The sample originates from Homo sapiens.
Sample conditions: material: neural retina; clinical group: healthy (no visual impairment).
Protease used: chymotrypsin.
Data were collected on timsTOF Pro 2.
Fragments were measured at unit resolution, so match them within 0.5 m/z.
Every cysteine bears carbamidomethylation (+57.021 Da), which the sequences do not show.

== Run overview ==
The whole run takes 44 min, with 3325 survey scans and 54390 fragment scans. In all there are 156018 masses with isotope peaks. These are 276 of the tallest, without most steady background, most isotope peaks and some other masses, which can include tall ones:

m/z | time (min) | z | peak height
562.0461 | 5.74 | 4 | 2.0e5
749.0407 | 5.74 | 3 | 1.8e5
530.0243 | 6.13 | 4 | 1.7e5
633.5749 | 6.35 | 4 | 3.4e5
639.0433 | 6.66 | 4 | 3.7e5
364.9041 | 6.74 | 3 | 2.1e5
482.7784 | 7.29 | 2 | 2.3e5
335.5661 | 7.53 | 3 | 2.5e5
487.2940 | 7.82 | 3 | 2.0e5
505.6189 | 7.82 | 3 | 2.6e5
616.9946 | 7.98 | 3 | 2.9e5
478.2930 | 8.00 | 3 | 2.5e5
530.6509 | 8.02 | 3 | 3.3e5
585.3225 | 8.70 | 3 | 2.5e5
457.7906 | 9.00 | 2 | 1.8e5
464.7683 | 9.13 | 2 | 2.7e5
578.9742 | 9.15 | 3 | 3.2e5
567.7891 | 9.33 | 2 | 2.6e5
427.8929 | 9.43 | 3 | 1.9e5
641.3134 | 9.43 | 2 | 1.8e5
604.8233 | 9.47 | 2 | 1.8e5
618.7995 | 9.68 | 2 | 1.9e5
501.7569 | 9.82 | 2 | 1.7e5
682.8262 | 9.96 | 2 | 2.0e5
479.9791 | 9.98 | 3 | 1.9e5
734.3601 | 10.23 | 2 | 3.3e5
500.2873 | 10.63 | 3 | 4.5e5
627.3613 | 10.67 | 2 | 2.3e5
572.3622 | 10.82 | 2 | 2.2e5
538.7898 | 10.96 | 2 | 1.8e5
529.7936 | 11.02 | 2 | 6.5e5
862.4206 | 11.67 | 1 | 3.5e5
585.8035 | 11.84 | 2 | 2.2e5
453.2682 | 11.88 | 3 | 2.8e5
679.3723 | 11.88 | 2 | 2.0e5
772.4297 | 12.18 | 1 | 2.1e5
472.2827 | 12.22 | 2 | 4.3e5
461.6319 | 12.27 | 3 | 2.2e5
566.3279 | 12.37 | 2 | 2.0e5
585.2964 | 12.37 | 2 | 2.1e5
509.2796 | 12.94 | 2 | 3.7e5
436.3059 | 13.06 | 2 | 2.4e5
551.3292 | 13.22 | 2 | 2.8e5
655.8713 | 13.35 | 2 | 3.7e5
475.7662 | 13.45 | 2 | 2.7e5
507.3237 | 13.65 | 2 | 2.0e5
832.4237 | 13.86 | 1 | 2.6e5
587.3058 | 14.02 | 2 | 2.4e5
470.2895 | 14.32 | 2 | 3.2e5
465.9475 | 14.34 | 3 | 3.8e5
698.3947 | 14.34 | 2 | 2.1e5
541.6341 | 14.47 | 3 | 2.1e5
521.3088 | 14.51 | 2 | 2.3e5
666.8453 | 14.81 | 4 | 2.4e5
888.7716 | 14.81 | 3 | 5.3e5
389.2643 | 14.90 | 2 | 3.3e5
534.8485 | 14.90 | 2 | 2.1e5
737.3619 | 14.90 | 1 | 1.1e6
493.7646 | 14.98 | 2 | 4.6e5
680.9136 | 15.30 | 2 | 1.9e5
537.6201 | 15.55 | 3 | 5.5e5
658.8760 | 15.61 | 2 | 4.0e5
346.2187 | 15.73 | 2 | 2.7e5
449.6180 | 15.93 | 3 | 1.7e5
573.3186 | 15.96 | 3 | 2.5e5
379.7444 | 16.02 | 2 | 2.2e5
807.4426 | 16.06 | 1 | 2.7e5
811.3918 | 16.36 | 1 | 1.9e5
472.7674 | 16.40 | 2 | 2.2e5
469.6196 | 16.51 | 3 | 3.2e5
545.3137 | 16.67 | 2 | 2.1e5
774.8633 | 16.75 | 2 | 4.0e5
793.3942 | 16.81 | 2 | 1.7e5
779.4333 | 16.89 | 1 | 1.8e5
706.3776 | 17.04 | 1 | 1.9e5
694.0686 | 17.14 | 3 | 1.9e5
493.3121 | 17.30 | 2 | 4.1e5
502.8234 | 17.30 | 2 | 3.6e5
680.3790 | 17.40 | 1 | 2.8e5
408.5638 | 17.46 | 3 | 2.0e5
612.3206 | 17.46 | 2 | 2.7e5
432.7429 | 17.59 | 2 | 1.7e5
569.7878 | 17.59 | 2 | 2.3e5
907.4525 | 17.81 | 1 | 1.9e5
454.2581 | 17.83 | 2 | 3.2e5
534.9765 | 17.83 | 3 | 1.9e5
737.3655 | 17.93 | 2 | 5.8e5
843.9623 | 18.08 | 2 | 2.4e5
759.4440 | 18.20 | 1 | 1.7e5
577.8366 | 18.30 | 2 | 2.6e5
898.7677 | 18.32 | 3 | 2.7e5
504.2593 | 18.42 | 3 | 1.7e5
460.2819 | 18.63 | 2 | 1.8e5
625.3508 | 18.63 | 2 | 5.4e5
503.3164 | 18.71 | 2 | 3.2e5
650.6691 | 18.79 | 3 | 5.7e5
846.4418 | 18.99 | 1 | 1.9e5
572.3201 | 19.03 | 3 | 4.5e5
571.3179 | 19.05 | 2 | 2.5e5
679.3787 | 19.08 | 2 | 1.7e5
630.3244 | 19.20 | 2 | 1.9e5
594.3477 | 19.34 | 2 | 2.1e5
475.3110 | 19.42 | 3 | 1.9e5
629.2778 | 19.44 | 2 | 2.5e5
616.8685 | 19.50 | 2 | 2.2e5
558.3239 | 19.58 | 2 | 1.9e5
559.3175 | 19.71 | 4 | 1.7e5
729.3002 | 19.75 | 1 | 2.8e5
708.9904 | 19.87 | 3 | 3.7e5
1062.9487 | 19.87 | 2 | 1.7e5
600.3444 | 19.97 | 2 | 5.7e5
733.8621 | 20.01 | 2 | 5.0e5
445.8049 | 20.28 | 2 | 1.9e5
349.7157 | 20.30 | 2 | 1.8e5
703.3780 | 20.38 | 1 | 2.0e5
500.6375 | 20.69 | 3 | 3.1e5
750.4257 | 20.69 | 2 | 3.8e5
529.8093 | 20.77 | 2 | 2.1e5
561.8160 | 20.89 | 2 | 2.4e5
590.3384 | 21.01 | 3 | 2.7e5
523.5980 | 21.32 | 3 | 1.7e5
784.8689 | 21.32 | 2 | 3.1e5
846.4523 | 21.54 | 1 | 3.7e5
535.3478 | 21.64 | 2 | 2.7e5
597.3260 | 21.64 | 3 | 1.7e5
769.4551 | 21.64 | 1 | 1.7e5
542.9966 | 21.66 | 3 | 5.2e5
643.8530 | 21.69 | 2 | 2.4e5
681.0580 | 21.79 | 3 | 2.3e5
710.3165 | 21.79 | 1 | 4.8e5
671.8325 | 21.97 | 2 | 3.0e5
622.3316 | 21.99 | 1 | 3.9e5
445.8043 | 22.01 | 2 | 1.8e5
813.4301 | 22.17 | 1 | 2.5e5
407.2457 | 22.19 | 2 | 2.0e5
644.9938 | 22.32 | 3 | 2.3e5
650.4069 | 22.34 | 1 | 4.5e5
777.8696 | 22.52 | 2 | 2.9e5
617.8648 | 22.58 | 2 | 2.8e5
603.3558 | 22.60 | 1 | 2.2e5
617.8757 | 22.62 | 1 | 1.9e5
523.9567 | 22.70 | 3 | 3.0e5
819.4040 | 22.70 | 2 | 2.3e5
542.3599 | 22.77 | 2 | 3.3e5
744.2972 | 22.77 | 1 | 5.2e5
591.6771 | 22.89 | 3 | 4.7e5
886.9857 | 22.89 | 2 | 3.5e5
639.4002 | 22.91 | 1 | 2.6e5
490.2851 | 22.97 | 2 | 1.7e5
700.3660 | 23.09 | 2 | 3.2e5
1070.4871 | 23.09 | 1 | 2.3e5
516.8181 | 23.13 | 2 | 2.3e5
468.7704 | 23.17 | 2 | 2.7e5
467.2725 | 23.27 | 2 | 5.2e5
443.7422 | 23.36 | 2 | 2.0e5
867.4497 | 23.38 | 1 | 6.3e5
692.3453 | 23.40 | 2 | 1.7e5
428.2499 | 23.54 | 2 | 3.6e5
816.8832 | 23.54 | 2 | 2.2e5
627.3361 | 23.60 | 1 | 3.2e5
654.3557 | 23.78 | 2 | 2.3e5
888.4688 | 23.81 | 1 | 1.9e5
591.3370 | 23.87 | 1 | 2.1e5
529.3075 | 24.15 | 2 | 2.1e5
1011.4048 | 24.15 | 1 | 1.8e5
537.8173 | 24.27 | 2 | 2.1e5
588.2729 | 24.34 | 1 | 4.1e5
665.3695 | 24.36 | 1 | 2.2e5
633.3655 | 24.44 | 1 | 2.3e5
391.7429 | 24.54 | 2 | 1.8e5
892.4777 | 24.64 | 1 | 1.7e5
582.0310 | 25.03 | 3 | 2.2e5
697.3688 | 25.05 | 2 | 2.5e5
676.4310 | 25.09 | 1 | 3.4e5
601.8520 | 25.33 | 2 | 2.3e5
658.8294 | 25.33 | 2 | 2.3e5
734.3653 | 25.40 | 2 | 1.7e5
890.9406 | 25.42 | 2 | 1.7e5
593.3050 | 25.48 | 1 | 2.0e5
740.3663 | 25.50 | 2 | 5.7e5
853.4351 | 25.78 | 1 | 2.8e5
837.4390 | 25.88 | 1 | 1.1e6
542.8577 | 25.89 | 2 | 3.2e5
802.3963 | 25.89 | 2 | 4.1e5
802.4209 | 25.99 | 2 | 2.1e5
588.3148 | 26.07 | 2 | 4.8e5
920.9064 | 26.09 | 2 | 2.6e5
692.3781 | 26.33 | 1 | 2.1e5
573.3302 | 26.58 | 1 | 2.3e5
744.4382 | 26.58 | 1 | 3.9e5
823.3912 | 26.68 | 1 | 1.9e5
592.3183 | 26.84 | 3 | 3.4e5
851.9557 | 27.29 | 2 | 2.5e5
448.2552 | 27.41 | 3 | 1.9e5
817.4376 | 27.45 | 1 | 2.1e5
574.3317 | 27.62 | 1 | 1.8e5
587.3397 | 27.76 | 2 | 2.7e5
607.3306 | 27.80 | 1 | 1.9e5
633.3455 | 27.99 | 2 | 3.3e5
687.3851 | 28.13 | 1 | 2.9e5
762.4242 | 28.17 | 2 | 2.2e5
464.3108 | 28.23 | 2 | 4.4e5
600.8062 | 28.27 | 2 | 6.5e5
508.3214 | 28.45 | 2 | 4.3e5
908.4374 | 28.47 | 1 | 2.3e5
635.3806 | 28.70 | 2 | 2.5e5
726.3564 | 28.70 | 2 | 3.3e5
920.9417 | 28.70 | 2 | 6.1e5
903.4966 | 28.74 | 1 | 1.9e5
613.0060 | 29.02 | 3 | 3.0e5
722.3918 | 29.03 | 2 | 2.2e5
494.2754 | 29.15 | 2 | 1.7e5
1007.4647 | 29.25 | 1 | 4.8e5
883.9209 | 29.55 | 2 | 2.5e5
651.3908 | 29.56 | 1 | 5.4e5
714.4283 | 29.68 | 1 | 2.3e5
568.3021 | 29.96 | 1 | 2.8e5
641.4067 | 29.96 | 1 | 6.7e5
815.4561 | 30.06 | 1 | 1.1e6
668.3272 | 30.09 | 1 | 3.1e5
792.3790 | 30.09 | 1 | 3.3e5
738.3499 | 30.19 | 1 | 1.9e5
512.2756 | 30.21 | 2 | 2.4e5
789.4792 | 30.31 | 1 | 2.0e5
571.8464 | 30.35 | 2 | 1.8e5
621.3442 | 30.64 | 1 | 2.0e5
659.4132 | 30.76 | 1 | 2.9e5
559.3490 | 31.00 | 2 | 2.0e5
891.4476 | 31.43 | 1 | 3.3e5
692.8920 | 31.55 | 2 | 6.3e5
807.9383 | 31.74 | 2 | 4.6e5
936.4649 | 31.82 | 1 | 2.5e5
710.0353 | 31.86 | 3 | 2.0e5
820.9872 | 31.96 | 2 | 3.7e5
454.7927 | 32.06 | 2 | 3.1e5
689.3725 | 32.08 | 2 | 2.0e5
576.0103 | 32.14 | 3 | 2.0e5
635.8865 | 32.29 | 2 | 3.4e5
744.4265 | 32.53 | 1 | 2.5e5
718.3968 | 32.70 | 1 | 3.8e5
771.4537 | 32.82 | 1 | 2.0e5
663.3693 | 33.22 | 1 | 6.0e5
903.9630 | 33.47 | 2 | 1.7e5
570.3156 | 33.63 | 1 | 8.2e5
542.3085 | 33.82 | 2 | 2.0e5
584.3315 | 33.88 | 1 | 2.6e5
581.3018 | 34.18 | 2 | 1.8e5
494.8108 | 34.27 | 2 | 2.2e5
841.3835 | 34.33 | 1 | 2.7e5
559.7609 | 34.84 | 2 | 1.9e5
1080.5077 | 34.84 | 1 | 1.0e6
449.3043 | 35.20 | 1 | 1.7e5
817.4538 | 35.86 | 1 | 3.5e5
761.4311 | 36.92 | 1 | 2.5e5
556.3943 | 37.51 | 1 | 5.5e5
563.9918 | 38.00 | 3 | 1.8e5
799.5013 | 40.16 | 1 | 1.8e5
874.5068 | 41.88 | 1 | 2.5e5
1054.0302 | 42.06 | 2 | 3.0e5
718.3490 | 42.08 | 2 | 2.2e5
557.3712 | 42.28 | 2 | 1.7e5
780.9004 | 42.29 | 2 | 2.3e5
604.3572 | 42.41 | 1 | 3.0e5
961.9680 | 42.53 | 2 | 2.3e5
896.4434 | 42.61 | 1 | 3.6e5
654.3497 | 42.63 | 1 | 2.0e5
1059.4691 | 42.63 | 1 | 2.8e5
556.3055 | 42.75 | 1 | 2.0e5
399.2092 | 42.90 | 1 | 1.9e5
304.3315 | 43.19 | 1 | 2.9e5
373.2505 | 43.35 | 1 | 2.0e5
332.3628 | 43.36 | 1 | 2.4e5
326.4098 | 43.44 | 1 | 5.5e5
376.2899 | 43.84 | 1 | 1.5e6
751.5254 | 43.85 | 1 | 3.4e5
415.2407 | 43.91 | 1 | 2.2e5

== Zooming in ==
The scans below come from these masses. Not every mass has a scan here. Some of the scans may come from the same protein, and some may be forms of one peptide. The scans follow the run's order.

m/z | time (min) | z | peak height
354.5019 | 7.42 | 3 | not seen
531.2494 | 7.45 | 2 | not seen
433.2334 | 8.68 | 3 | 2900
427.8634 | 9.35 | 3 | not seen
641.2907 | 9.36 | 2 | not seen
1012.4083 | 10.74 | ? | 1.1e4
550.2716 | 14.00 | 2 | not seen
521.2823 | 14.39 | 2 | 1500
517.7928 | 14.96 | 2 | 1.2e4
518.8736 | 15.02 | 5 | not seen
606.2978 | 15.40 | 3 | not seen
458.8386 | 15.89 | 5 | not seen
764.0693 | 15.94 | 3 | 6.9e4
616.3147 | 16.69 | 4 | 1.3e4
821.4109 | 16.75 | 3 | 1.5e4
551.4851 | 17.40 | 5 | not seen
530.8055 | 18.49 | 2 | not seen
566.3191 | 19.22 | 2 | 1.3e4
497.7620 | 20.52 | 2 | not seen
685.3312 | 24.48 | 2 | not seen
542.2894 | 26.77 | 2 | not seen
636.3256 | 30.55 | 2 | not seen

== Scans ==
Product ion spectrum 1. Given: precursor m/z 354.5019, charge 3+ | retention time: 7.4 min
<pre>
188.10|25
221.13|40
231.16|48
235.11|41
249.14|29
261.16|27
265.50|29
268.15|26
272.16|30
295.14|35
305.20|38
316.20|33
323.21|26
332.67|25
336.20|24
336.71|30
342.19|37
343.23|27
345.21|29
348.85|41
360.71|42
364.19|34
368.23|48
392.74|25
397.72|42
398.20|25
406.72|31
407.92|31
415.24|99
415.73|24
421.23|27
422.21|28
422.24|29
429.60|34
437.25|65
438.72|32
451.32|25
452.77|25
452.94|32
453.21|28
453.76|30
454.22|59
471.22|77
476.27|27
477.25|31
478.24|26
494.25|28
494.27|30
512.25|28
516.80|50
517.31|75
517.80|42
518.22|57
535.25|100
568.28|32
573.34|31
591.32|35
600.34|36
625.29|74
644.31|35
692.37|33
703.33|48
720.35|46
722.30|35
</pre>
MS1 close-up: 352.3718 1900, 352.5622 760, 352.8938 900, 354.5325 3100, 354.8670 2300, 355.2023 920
Fragment annotation: y2 +HW (342.19), y3 +E (471.22), y4 +P (568.28), y5 +G (625.29), y7^2 +HN (438.72), b3 +GKH (323.21), b4 +N (437.25), b5 +G (494.27), b6 +P (591.32), b7 +E (720.35), b7^2 (360.71), y3-H2O (453.21), b5-H2O (476.27), a3 (295.14), p-H2O^3 (348.85)
Rank 1: GKHNGPEHW
Estimated confidence: 99%
Protein: Carbonic anhydrase 2 (CA2, P00918)

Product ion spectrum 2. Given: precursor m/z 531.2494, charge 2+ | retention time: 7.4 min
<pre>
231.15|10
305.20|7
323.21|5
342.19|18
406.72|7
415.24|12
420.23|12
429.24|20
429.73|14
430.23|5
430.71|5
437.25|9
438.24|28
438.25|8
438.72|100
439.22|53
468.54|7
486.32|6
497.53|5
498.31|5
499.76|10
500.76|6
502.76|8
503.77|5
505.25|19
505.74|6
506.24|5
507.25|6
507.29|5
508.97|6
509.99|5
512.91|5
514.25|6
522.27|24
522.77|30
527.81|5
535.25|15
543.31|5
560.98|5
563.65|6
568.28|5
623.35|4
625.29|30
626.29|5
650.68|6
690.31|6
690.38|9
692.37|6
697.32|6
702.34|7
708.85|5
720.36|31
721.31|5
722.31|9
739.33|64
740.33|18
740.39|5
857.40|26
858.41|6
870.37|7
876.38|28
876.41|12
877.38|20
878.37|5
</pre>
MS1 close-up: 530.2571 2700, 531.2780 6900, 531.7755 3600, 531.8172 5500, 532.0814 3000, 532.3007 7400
Same neutral mass as scan 1, in a different charge state and at about the same time. The peaks in common include that scan's b3, b4, b7, y2, y4, y5 and y7^2.
Fragment annotation: y2 +HW (342.19), y4 +PE (568.28), y5 +G (625.29), y6 +N (739.33), y7 +H (876.38), y7^2 (438.72), y8^2 +K (502.76), b3 +GKH (323.21), b4 +N (437.25), b7 +GPE (720.36), b8 +H (857.40), b8^2 (429.24), y6-NH3 (722.31), b3-H2O (305.20), b4-NH3 (420.23), b7-H2O (702.34), a7 (692.37), p-H2O^2 (522.27), y5 isotope (626.29), y6 isotope (740.33)
Rank 1: GKHNGPEHW
Estimated confidence: 99%
Protein: Carbonic anhydrase 2 (CA2, P00918)

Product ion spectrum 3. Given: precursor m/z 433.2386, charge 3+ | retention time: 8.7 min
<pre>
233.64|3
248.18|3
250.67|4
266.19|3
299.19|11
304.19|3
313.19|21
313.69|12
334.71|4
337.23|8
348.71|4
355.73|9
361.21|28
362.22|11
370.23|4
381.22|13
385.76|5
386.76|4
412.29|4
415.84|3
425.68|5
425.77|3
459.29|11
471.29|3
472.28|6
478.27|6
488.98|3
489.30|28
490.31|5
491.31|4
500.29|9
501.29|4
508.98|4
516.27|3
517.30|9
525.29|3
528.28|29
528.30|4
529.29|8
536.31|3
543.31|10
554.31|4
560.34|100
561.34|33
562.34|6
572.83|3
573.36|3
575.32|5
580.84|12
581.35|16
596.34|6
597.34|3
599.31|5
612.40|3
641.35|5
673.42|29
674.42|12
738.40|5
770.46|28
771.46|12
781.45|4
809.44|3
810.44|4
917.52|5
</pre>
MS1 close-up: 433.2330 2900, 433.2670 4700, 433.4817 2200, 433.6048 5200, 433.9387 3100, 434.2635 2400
Fragment annotation: y2 +ER (304.19), y3 +G (361.21), y4 +K (489.30), y5 +A (560.34), y6 +I (673.42), y6^2 (337.23), y7 +P (770.46), y7^2 (385.76), y8 +F (917.52), y8^2 (459.29), y10^2 +KD (580.84), b2 +HK (266.19), b3 +D (381.22), b4 +F (528.28), b5^2 +P (313.19), b6 +I (738.40), b7 +A (809.44), y4-H2O (471.29), y4-NH3 (472.28), y5-NH3 (543.31), b2-H2O (248.18), a4 (500.29), y4 isotope (490.31), y5 isotope (561.34), y6 isotope (674.42), y7 isotope (771.46)
Rank 1: HKDFPIAKGER
Estimated confidence: 99%
Protein: Carbonic anhydrase 2 (CA2, P00918)

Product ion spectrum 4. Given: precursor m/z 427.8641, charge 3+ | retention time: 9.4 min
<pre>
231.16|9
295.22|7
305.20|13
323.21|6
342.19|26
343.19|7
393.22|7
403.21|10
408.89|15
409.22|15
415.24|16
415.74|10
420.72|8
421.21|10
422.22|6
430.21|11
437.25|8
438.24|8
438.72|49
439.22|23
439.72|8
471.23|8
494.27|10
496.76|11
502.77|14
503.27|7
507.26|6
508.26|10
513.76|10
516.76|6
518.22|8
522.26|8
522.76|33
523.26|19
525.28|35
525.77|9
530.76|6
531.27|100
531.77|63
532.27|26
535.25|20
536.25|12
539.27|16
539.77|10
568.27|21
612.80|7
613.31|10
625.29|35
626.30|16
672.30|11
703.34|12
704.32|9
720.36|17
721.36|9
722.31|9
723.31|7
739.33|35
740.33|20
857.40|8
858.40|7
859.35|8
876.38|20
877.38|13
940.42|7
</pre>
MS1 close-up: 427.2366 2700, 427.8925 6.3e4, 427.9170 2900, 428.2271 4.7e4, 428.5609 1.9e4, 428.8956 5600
Compared with scan 2, the neutral mass is about 220.09 Da heavier. The peaks in common include scan 2's y2, y4, y5, y6, y7, y7^2 and y8^2. Moved by the same mass, divided by the ion's charge: that scan's b7 to 940.42 (b9 here), b8^2 to 539.27 (b10^2 here).
Fragment annotation: y2 +HW (342.19), y3 +E (471.23), y4 +P (568.27), y5 +G (625.29), y6 +N (739.33), y7 +H (876.38), y7^2 (438.72), y8^2 +K (502.77), y9^2 +G (531.27), y10^2 +Y (612.80), y10^3 (409.22), b9 (940.42), b10^2 +H (539.27), y6-NH3 (722.31), y7-NH3 (859.35), y9-H2O^2 (522.26), b5-H2O (525.28), y5 isotope (626.30), y6 isotope (740.33), y7 isotope (877.38)
Rank 1: GYGKHNGPEHW
Estimated confidence: 99%
Protein: Carbonic anhydrase 2 (CA2, P00918)

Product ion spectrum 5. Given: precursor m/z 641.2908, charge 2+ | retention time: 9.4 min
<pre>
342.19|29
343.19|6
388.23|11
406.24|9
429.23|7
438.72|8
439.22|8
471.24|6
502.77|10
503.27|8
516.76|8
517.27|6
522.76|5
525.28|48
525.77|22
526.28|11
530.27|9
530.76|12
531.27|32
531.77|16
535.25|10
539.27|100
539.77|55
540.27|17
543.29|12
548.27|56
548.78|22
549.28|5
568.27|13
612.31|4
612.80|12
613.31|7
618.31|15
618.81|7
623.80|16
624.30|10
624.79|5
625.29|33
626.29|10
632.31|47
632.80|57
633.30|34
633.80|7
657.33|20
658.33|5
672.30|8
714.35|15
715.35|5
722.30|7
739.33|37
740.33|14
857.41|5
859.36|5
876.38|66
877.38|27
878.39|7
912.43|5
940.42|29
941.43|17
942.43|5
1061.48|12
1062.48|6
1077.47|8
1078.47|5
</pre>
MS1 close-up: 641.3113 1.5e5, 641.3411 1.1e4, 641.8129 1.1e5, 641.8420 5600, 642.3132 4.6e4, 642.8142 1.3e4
The same neutral mass as scan 4, in a different charge state and at about the same time. The peaks in common include that scan's y4, y5, y6, y7, y7^2, y8^2, y9^2 and y10^2.
Fragment annotation: y2 +HW (342.19), y3 +E (471.24), y4 +P (568.27), y5 +G (625.29), y6 +N (739.33), y7 +H (876.38), y7^2 (438.72), y8^2 +K (502.77), y9 +G (1061.48), y9^2 (531.27), y10^2 +Y (612.80), b4 (406.24), b5 +H (543.29), b6 +N (657.33), b7 +G (714.35), b9 +PE (940.42), b10 +H (1077.47), b10^2 (539.27), y6-NH3 (722.30), y7-NH3 (859.36), b4-H2O (388.23), b5-H2O (525.28), a9 (912.43), p-H2O^2 (632.31), y5 isotope (626.29), b6 isotope (658.33), b7 isotope (715.35), y6 isotope (740.33), y7 isotope (877.38), b9 isotope (941.43), y9 isotope (1062.48), b10 isotope (1078.47)
Rank 1: GYGKHNGPEHW
Estimated confidence: 99%
Protein: Carbonic anhydrase 2 (CA2, P00918)

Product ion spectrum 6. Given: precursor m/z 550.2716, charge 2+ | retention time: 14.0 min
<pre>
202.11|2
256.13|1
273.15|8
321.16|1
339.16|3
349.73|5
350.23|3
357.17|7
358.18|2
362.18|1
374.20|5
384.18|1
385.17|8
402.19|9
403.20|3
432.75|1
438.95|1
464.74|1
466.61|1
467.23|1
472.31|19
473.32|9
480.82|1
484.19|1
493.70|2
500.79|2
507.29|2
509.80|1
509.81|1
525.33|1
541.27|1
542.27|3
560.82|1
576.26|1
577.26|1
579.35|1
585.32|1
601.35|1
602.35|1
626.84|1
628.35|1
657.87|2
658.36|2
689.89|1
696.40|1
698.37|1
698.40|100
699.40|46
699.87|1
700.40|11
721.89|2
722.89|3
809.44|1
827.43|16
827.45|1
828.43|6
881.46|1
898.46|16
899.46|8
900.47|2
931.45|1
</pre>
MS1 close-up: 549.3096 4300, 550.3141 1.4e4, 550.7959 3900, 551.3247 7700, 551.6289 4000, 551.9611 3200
Fragment annotation: y4 (472.31), y6 +PE (698.40), y6^2 (349.73), y7 +E (827.43), y8 +A (898.46), b3 +SNA (273.15), b4 +E (402.19), y3-H2O (357.17), b4-NH3 (385.17), a4 (374.20), b4 isotope (403.20), y6 isotope (699.40), y8 isotope (899.46)
Rank 1: SNAEPEPRSL
Estimated confidence: 99%
Protein: Septin-8 (SEPTIN8, Q92599)

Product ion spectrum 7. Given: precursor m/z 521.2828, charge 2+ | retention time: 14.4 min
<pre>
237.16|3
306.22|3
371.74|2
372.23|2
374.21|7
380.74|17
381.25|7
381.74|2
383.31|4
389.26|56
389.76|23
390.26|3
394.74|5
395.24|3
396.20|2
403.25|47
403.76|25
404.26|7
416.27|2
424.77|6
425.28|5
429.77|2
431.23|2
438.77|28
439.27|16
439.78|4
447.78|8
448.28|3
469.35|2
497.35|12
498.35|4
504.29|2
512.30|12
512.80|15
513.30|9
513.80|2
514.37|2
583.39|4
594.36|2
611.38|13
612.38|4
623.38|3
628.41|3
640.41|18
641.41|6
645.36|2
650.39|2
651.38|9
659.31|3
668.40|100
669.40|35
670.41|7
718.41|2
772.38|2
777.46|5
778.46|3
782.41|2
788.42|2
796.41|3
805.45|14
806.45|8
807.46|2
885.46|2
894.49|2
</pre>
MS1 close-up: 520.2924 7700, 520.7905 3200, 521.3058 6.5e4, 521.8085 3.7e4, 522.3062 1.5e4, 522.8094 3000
Fragment annotation: y2 +AF (237.16), y3 +H (374.21), y6 +NNG (659.31), y8 +IL (885.46), b3 +RIL (383.31), b4 +N (497.35), b5 +N (611.38), b6 +G (668.40), b7 +H (805.45), b7^2 (403.25), b8^2 +A (438.77), b5-NH3 (594.36), b6-H2O (650.39), b6-NH3 (651.38), b7-NH3 (788.42), a4 (469.35), a5 (583.39), a6 (640.41), a7 (777.46), p-H2O^2 (512.30), b4 isotope (498.35), b5 isotope (612.38), b6 isotope (669.40), b7 isotope (806.45)
Rank 1: RILNNGHAF
Estimated confidence: 99%
Protein: Carbonic anhydrase 2 (CA2, P00918)

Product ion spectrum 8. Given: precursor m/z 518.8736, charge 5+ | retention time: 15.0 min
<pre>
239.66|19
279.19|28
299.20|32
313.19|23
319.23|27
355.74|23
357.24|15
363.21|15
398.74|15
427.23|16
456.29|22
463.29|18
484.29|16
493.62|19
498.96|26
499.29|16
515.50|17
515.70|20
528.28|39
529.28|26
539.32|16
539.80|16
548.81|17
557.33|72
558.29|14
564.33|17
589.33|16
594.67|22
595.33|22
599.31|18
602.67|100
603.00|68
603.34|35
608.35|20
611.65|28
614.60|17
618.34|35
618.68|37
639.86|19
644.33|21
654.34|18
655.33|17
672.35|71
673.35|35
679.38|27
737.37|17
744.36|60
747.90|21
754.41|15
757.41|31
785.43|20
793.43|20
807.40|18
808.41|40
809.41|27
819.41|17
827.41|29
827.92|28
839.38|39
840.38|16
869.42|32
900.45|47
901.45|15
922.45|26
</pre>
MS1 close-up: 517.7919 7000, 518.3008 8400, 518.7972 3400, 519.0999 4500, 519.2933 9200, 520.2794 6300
Fragment annotation: y3 +TAK (319.23), y4 +H (456.29), y5 +T (557.33), y5^2 (279.19), y6 +D (672.35), y7 +I (785.43), y8 +D (900.45), y10^2 +PV (548.81), y15^2 (827.41), y17^3 +AK (618.68), b4 (528.28), b5^2 +P (313.19), b13^2 (747.90), b16^3 +PVD (602.67), y5-H2O (539.32), y6-H2O (654.34), b3-H2O (363.21), b5-NH3 (608.35), y5 isotope (558.29), y6 isotope (673.35), y8 isotope (901.45)
Rank 1: HKDFPIAKGERQSPVDIDTHTAK
Estimated confidence: 99%
Protein: Carbonic anhydrase 2 (CA2, P00918)

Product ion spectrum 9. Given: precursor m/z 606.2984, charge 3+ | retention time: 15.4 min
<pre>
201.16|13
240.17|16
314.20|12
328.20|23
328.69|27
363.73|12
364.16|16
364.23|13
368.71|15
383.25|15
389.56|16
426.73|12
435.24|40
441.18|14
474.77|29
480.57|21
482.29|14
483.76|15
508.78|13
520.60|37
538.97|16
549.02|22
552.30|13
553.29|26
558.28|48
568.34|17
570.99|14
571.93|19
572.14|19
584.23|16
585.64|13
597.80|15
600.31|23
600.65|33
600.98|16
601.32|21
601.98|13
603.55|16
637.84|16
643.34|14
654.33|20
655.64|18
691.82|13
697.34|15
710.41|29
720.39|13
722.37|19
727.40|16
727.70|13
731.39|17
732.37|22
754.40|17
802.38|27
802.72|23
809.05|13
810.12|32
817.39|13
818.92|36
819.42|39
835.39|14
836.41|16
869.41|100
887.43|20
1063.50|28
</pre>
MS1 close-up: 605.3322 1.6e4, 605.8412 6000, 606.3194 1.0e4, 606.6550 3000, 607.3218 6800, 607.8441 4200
Fragment annotation: y4 (482.29), y6 +TH (720.39), y7 +D (835.39), y8^2 +I (474.77), y9 +D (1063.50), b5 (558.28), b6^2 +P (328.20), b8 +VD (869.41), b8^2 (435.24), y3-NH3 (364.16), y7-H2O (817.39), b7 or b14^2 (754.40), p-H2O^3 (600.65)
Rank 1: GERQSPVDIDTHTAKY
Estimated confidence: 90%
Protein: Carbonic anhydrase 2 (CA2, P00918)

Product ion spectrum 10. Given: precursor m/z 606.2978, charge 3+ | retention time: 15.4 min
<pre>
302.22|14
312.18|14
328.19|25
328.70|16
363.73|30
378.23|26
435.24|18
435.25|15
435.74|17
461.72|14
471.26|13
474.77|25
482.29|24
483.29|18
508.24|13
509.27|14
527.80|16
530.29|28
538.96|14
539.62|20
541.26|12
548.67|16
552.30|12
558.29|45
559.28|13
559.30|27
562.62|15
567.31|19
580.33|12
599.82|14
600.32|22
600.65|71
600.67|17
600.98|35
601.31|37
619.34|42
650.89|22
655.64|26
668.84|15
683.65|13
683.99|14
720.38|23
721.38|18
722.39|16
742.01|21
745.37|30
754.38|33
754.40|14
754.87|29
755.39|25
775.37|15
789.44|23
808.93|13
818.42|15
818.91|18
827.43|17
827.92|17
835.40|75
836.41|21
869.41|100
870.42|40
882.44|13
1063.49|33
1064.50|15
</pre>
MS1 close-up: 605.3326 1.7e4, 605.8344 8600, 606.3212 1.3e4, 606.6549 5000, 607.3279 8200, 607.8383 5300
The same precursor as scan 9 and at about the same time. The peaks in common include that scan's b6^2, b8, b8^2, y4, y6, y7, y8^2 and y9.
Fragment annotation: y4 (482.29), y5 +H (619.34), y6 +T (720.38), y7 +D (835.40), y8^2 +I (474.77), y9 +D (1063.49), b4 (471.26), b5 +S (558.29), b6^2 +P (328.19), b8 +VD (869.41), b8^2 (435.24), b11^2 +IDT (599.82), b5-NH3 (541.26), b14-H2O^2 (745.37), a5 (530.29), b7 or b14^2 (754.38), b15^2 or y7-NH3 (818.42), p-H2O^3 (600.65), b5 isotope (559.28), y7 isotope (836.41), b8 isotope (870.42), y9 isotope (1064.50)
Rank 1: GERQSPVDIDTHTAKY
Estimated confidence: 99%
Protein: Carbonic anhydrase 2 (CA2, P00918)

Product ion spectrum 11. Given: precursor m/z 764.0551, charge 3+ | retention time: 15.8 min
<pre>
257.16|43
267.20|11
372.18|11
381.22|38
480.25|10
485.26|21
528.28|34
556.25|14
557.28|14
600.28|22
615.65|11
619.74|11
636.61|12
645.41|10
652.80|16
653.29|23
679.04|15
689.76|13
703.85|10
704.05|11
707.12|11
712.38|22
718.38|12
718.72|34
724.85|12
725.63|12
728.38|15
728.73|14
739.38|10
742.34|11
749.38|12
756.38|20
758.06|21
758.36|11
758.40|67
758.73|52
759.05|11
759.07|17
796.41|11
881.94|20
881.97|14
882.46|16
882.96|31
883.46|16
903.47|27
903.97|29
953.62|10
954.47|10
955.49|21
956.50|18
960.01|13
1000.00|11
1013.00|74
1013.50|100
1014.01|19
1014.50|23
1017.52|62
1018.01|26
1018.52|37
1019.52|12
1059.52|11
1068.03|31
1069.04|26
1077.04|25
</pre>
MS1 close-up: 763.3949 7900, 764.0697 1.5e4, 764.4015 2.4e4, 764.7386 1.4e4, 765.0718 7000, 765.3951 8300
Compared with scan 8, this peptide measures about 300.19 Da lighter. Recurring here: scan 8's b4. Moved by the same mass: that scan's y5 to 257.16 (y2 here), y6 to 372.18 (y3 here), y7 to 485.26 (y4 here), y8 to 600.28 (y5 here).
Fragment annotation: y2 +TH (257.16), y3 +D (372.18), y4 +I (485.26), y5 +D (600.28), y7 +PV (796.41), y8 +S (883.46), y16^2 (881.94), y17^2 +F (955.49), y18^2 +D (1013.50), y19^2 +K (1077.04), y19^3 (718.72), b3 +HKD (381.22), b4 +F (528.28), b16^2 (903.47), b17^2 +I (960.01), b18^2 +D (1017.52), b19^2 +T (1068.03), p-H2O^3 (758.40)
Rank 1: HKDFPIAKGERQSPVDIDTH
Estimated confidence: 99%
Protein: Carbonic anhydrase 2 (CA2, P00918)

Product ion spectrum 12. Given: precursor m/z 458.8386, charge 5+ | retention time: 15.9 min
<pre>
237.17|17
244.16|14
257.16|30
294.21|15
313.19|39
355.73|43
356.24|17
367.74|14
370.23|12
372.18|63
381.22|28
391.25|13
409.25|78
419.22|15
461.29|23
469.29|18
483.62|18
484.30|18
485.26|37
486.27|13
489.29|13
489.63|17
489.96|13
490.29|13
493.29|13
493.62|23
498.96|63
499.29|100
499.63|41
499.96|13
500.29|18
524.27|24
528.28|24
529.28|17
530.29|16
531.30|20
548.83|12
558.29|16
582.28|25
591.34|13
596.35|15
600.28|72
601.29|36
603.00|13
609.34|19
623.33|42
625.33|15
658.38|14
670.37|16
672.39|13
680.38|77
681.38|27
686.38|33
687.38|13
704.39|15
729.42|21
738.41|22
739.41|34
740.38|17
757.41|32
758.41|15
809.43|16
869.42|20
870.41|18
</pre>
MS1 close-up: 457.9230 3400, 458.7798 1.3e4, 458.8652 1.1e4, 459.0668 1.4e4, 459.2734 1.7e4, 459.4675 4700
The same neutral mass as scan 11, in a different charge state and at about the same time. Shared peaks include that scan's b3, b4, y2, y3, y4 and y5.
Fragment annotation: y2 +TH (257.16), y3 +D (372.18), y4 +I (485.26), y5 +D (600.28), b3 +HKD (381.22), b4 +F (528.28), b5 +P (625.33), b5^2 (313.19), b6 +I (738.41), b7 +A (809.43), b8^2 +K (469.29), b12^2 (704.39), b13^3 +S (499.29), y5-H2O (582.28), y4 isotope (486.27), y5 isotope (601.29)
Rank 1: HKDFPIAKGERQSPVDIDTH
Estimated confidence: 99%
Protein: Carbonic anhydrase 2 (CA2, P00918)

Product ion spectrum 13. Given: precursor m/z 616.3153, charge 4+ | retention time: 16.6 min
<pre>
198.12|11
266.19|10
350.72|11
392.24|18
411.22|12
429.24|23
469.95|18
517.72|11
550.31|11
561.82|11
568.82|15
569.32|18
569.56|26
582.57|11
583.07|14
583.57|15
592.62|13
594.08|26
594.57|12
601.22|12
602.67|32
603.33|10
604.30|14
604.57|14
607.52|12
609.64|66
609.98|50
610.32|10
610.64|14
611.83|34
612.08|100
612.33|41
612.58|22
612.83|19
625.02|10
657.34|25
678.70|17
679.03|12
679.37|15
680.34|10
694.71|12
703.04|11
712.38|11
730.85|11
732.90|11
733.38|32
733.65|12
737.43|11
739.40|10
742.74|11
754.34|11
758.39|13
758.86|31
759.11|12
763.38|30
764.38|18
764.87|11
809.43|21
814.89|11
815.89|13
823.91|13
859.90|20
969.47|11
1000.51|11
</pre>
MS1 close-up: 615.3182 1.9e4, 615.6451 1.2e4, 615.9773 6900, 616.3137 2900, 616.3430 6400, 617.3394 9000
Compared with scan 8, the neutral mass is about 128.10 Da lighter. Shared peaks include scan 8's b16^3. Moved by the same mass, divided by the ion's charge: scan 8's y5 to 429.24 (y4 here), y7 to 657.34 (y6 here), y15^2 to 763.38 (y14^2 here).
Fragment annotation: y4 (429.24), y6 +ID (657.34), y11^2 (592.62), y14^2 +GER (763.38), y20^3 (733.38), b2 +HK (266.19), b7 (809.43), b16^3 (602.67), y4-H2O (411.22), y7-H2O or y14-H2O^2 (754.34), p-H2O^4 (612.08)
Rank 1: HKDFPIAKGERQSPVDIDTHTA
Estimated confidence: 99%
Protein: Carbonic anhydrase 2 (CA2, P00918)

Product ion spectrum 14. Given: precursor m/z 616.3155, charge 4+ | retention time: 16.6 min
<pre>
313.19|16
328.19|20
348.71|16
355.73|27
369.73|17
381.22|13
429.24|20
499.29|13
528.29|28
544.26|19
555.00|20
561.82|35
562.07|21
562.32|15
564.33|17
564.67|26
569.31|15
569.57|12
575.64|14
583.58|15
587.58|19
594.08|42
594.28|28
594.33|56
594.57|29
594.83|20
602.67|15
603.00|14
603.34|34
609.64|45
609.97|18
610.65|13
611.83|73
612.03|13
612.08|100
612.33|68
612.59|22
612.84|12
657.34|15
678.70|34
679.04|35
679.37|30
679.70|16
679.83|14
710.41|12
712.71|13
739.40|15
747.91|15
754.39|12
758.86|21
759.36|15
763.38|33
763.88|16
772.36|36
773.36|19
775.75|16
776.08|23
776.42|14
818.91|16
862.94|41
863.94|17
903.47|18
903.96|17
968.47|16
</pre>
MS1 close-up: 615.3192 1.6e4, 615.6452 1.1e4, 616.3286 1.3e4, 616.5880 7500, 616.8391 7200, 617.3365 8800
Same precursor as scan 13 and at about the same time. Shared peaks include that scan's y4, y6 and y14^2.
Fragment annotation: y3 +HTA (328.19), y4 +T (429.24), y5 +D (544.26), y6 +I (657.34), y7 +D (772.36), y9 +PV (968.47), y14^2 (763.38), y16^2 +AK (862.94), b3 +HKD (381.22), b4 +F (528.29), b5^2 +P (313.19), b6^2 +I (369.73), b10^2 (562.32), b13^2 +RQS (747.91), b16^2 +PVD (903.47), b18^3 +ID (679.04), y7-H2O or y14-H2O^2 (754.39), p-H2O^4 (612.08), y7 isotope (773.36)
Rank 1: HKDFPIAKGERQSPVDIDTHTA
Estimated confidence: 99%
Protein: Carbonic anhydrase 2 (CA2, P00918)

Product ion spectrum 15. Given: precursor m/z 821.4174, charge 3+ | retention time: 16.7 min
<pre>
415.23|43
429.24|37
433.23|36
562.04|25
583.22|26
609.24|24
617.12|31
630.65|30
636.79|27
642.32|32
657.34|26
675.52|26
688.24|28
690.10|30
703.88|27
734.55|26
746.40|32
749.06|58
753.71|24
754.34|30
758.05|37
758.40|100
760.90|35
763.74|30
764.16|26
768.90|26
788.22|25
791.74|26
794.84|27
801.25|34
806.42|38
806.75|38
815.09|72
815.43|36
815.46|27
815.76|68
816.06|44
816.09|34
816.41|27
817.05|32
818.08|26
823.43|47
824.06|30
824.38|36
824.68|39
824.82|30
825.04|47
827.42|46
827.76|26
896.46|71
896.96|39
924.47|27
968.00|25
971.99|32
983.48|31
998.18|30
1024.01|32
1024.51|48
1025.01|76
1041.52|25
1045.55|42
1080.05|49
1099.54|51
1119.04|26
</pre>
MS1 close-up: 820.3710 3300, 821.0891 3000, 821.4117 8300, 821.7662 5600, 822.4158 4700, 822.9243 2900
The same neutral mass as scan 13, in a different charge state and at about the same time. The peaks in common include scan 13's y4, y6 and y14^2.
Fragment annotation: y4 (429.24), y6 +ID (657.34), y14^2 (763.74), y15^2 +K (827.42), y18^2 +PIA (968.00), y19^2 +F (1041.52), y20^2 +D (1099.54), y7-H2O or y14-H2O^2 (754.34), p-H2O^3 (815.76)
Rank 1: HKDFPIAKGERQSPVDIDTHTA
Estimated confidence: 85%
Protein: Carbonic anhydrase 2 (CA2, P00918)

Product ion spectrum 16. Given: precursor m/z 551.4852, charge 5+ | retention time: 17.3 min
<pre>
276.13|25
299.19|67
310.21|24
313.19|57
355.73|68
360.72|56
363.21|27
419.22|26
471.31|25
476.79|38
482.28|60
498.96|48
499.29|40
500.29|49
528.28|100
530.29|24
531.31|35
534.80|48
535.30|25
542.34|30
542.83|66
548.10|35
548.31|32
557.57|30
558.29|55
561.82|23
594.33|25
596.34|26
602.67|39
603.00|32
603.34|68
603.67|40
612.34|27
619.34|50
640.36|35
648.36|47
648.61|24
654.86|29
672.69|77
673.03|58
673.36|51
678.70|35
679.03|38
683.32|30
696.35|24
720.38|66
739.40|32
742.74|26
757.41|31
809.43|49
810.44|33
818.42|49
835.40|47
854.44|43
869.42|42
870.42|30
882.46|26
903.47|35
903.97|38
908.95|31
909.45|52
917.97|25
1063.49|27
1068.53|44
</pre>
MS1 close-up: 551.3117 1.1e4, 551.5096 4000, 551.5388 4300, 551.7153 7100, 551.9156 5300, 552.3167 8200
Against scan 8, this peptide measures about 163.06 Da heavier. Shared peaks include scan 8's b4 and b5^2. Moved by the same mass: scan 8's y3 to 482.28 (y4 here), y4 to 619.34 (y5 here), y5 to 720.38 (y6 here), y6 to 835.40 (y7 here), y8 to 1063.49 (y9 here).
Fragment annotation: y2 +KY (310.21), y4 +TA (482.28), y5 +H (619.34), y6 +T (720.38), y7 +D (835.40), y9 +DI (1063.49), y16^2 (908.95), y20^3 (742.74), b4 (528.28), b5^2 +P (313.19), b7 +IA (809.43), b16^2 (903.47), b19^2 +IDT (1068.53), b3-H2O or y3-H2O (363.21), b11^2 or b17^3 (640.36), p-H2O^5 (548.10), b7 isotope (810.44)
Rank 1: HKDFPIAKGERQSPVDIDTHTAKY
Estimated confidence: 99%
Protein: Carbonic anhydrase 2 (CA2, P00918)

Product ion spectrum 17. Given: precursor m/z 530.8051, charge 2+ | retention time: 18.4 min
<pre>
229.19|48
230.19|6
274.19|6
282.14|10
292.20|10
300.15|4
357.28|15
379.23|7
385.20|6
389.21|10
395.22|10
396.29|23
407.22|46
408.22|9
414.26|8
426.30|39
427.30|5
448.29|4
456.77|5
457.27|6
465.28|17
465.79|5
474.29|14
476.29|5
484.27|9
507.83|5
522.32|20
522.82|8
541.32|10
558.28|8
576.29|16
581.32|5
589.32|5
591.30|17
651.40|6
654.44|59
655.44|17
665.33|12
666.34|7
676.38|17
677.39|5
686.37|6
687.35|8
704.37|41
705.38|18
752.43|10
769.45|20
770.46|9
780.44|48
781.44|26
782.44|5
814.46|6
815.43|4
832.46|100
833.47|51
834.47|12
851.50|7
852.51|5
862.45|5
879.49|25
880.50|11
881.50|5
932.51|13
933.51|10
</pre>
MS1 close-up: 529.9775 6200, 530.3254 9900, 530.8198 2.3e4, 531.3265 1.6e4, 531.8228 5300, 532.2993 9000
Fragment annotation: y2 +PL (229.19), y3 +K (357.28), y6 +PSL (654.44), y7 +D (769.45), y7^2 (385.20), y8 +Y (932.51), b2 +KY (292.20), b3 +D (407.22), b5 +PS (591.30), b6 +L (704.37), b7 +K (832.46), b8^2 +P (465.28), y7-NH3 (752.43), b2-H2O (274.19), b3-H2O (389.21), b6-H2O (686.37), b6-NH3 (687.35), b7-H2O (814.46), a3 (379.23), a4 (476.29), a6 (676.38), b3 isotope (408.22), y6 isotope (655.44), b6 isotope (705.38), y7 isotope (770.46), b7 isotope (833.47)
Rank 1: KYDPSLKPL
Estimated confidence: 99%
Protein: Carbonic anhydrase 2 (CA2, P00918)

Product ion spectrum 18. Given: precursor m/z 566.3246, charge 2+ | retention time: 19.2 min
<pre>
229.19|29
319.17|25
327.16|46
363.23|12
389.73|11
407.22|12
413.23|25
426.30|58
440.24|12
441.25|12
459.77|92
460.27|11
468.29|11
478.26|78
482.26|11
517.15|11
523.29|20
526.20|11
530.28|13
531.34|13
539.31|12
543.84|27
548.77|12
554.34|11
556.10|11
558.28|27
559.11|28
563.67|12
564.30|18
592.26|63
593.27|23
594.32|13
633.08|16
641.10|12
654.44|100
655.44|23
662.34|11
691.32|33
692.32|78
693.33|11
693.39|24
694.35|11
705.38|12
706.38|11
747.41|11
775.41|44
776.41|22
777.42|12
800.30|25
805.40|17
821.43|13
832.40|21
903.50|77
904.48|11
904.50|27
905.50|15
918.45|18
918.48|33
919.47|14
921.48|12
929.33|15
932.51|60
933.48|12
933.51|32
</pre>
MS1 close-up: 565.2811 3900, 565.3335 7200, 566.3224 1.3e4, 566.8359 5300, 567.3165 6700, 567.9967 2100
Against scan 17, this peptide measures about 71.04 Da heavier. Shared peaks include scan 17's y2, y6 and y8. Moved by the same mass: that scan's b2 to 363.23 (b3 here), b3 to 478.26 (b4 here), b5 to 662.34 (b6 here), b6 to 775.41 (b7 here), b7 to 903.50 (b8 here).
Fragment annotation: y2 +PL (229.19), y6 (654.44), y8 +YD (932.51), b3 +AKY (363.23), b4 +D (478.26), b6 +PS (662.34), b7 +L (775.41), b8 +K (903.50), b4-H2O (460.27), b5-NH3 (558.28), y6 isotope (655.44), b7 isotope (776.41), b8 isotope (904.48), y8 isotope (933.48)
Rank 1: AKYDPSLKPL
Estimated confidence: 99%
Protein: Carbonic anhydrase 2 (CA2, P00918)

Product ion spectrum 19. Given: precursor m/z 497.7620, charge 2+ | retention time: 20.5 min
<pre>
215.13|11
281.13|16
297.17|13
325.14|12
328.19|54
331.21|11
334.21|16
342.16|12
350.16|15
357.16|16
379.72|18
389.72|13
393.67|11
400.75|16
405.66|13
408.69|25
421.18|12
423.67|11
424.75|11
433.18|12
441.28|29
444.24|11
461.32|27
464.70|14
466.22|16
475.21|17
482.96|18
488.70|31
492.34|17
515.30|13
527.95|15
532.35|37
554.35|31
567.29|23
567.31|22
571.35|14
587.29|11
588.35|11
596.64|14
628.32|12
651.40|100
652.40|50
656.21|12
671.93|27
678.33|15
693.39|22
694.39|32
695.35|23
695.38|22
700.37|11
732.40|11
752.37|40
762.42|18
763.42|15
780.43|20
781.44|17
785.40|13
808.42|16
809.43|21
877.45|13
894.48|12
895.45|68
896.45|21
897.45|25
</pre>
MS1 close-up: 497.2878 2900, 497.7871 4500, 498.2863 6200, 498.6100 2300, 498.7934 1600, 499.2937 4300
Fragment annotation: y3 +HAT (328.19), y4 +I (441.28), y5 +L (554.35), y6 +P (651.40), y7 +E (780.43), y8 +D (895.45), b2 +VD (215.13), y7-H2O (762.42), y8-H2O (877.45), p-H2O^2 (488.70), y6 isotope (652.40), y8 isotope (896.45)
Rank 1: VDEPLIHAT
Estimated confidence: 99%
Protein: Kinectin (KTN1, Q86UP2)

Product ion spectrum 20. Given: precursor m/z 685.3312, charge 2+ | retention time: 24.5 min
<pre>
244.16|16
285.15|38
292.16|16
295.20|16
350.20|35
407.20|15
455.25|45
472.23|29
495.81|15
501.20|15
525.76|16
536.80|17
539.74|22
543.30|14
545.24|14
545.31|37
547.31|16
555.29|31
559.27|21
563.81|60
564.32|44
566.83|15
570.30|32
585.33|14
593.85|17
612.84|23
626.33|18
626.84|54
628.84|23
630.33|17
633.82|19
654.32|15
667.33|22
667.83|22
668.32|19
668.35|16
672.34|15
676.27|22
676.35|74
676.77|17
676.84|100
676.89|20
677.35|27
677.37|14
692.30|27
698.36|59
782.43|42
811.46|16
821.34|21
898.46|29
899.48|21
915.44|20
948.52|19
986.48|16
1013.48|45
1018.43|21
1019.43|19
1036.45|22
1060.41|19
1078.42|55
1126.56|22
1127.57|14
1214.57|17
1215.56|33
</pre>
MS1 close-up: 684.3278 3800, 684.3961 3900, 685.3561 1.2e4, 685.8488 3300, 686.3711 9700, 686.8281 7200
Fragment annotation: y2 +EH (285.15), y4 +AV (455.25), y5 +D (570.30), y6 +K (698.36), y7 +L (811.46), y8 +S (898.46), y9 +D (1013.48), y10 +L (1126.56), y10^2 (563.81), b2 +NE (244.16), b4 +LD (472.23), b5 +S (559.27), b6 +L (672.34), b8 +KD (915.44), b9 +A (986.48), b11 +VE (1214.57), b6-H2O (654.32), b7-H2O (782.43), p-H2O^2 (676.35), y8 isotope (899.48), y10 isotope (1127.57)
Rank 1: NELDSLKDAVEH
Estimated confidence: 99%
Protein: Kinectin (KTN1, Q86UP2)

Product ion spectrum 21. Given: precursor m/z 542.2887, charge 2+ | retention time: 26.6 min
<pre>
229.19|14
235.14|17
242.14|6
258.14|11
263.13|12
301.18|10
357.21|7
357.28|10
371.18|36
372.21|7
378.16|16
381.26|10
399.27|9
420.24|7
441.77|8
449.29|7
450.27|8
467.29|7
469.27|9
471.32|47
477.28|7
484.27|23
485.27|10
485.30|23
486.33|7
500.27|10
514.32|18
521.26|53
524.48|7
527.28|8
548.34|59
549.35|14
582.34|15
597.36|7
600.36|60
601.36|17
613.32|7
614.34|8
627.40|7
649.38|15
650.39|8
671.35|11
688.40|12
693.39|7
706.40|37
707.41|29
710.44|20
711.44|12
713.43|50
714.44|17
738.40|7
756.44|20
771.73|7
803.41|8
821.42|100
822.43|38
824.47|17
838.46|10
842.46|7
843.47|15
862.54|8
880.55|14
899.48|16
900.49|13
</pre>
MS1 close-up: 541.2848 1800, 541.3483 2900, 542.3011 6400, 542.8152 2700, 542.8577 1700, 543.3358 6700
Fragment annotation: y2 +PL (229.19), y3 +K (357.28), y5 +GG (471.32), y6 +E (600.36), y7 +L (713.43), y8 +E (842.46), y9 +G (899.48), y9^2 (450.27), b3 +(ac)-AAG (242.14), b4 +E (371.18), b5 +L (484.27), b6 +E (613.32), y6-H2O (582.34), y8-H2O (824.47), b9-NH3 (838.46), b4 isotope (372.21), b5 isotope (485.27), y6 isotope (601.36), y7 isotope (714.44)
Rank 1: (ac)-AAGELEGGKPL
Estimated confidence: 99%
Protein: COMM domain-containing protein 1 (COMMD1, Q8N668)

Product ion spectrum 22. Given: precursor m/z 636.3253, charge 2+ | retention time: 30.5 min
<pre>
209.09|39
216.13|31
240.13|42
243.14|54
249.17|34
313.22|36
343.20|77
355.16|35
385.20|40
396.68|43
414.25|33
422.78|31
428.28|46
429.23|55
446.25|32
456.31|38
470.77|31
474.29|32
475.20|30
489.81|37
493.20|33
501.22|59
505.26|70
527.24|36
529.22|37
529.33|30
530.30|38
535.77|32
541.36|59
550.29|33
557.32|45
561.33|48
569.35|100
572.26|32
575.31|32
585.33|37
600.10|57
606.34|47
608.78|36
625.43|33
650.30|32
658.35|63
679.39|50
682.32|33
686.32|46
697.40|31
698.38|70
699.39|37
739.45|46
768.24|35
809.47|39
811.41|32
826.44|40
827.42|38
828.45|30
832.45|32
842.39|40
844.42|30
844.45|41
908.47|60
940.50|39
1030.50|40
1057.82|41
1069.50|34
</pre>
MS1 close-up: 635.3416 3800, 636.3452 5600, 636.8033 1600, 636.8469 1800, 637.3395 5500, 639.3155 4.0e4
Fragment annotation: y4 (446.25), b3 +VQD (343.20), b4 +I (456.31), b5 +L (569.35), b6 +E (698.38), b7 +Q (826.44), b8 +N (940.50), b9 +E (1069.50), b6 isotope (699.39)
Rank 1: VQDILEQNEAL
Estimated confidence: 99%
Protein: Kinectin (KTN1, Q86UP2)

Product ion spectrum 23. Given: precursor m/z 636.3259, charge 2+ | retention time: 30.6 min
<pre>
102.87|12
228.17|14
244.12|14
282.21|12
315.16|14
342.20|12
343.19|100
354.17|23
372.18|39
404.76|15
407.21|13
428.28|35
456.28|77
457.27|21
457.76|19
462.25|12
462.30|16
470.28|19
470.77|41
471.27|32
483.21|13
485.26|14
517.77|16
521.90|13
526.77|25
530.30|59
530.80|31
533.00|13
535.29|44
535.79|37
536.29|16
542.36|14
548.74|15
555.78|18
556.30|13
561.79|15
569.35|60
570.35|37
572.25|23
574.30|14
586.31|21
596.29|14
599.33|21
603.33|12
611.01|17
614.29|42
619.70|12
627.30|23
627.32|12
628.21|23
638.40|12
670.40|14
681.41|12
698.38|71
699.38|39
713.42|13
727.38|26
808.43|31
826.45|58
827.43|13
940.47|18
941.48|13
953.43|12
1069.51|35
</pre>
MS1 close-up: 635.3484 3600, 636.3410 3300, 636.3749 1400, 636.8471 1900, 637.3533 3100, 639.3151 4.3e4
Same precursor as scan 22 and at about the same time. Recurring here: that scan's b3, b4, b5, b6, b7, b8 and b9.
Fragment annotation: y5 (574.30), b2 +VQ (228.17), b3 +D (343.19), b4 +I (456.28), b5 +L (569.35), b6 +E (698.38), b7 +Q (826.45), b8 +N (940.47), b9 +E (1069.51), y5-H2O (556.30), b6-NH3 (681.41), b7-H2O (808.43), a3 (315.16), a6 (670.40), a4 or y4-H2O (428.28), p-H2O^2 (627.30), b4 isotope (457.27), b6 isotope (699.38), b7 isotope (827.43), b8 isotope (941.48)
Rank 1: VQDILEQNEAL
Estimated confidence: 99%
Protein: Kinectin (KTN1, Q86UP2)

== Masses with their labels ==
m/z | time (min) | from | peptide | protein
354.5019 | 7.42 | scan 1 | GKHNGPEHW | CA2
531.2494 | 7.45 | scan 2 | GKHNGPEHW | CA2
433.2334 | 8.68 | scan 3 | HKDFPIAKGER | CA2
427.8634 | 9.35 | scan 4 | GYGKHNGPEHW | CA2
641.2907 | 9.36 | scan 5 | GYGKHNGPEHW | CA2
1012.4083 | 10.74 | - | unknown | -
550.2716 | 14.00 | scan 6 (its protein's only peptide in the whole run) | SNAEPEPRSL | SEPTIN8 (rests on one peptide)
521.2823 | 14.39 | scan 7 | RILNNGHAF | CA2
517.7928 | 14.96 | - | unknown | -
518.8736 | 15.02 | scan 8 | HKDFPIAKGERQSPVDIDTHTAK | CA2
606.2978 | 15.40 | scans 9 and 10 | GERQSPVDIDTHTAKY | CA2
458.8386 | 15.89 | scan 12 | HKDFPIAKGERQSPVDIDTH | CA2
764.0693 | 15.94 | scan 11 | HKDFPIAKGERQSPVDIDTH | CA2
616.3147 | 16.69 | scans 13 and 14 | HKDFPIAKGERQSPVDIDTHTA | CA2
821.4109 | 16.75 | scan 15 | HKDFPIAKGERQSPVDIDTHTA | CA2
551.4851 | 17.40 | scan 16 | HKDFPIAKGERQSPVDIDTHTAKY | CA2
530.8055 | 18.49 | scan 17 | KYDPSLKPL | CA2
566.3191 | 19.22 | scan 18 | AKYDPSLKPL | CA2
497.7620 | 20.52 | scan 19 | VDEPLIHAT | KTN1
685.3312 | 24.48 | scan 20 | NELDSLKDAVEH | KTN1
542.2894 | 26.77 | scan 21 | (ac)-AAGELEGGKPL | COMMD1
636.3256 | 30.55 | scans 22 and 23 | VQDILEQNEAL | KTN1

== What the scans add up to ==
- Scans 1, 2, 3, 4, 5, 7, 8, 9, 10, 11, 12, 13, 14, 15, 16, 17 and 18: 11 peptides of Carbonic anhydrase 2 (CA2, P00918). These scans cover residues 6-47 and 58-66 of its 260 residues.
- Scans 19, 20, 22 and 23: 3 peptides of Kinectin (KTN1, Q86UP2). These scans cover residues 223-231, 571-581 and 1013-1024 of its 1357 residues.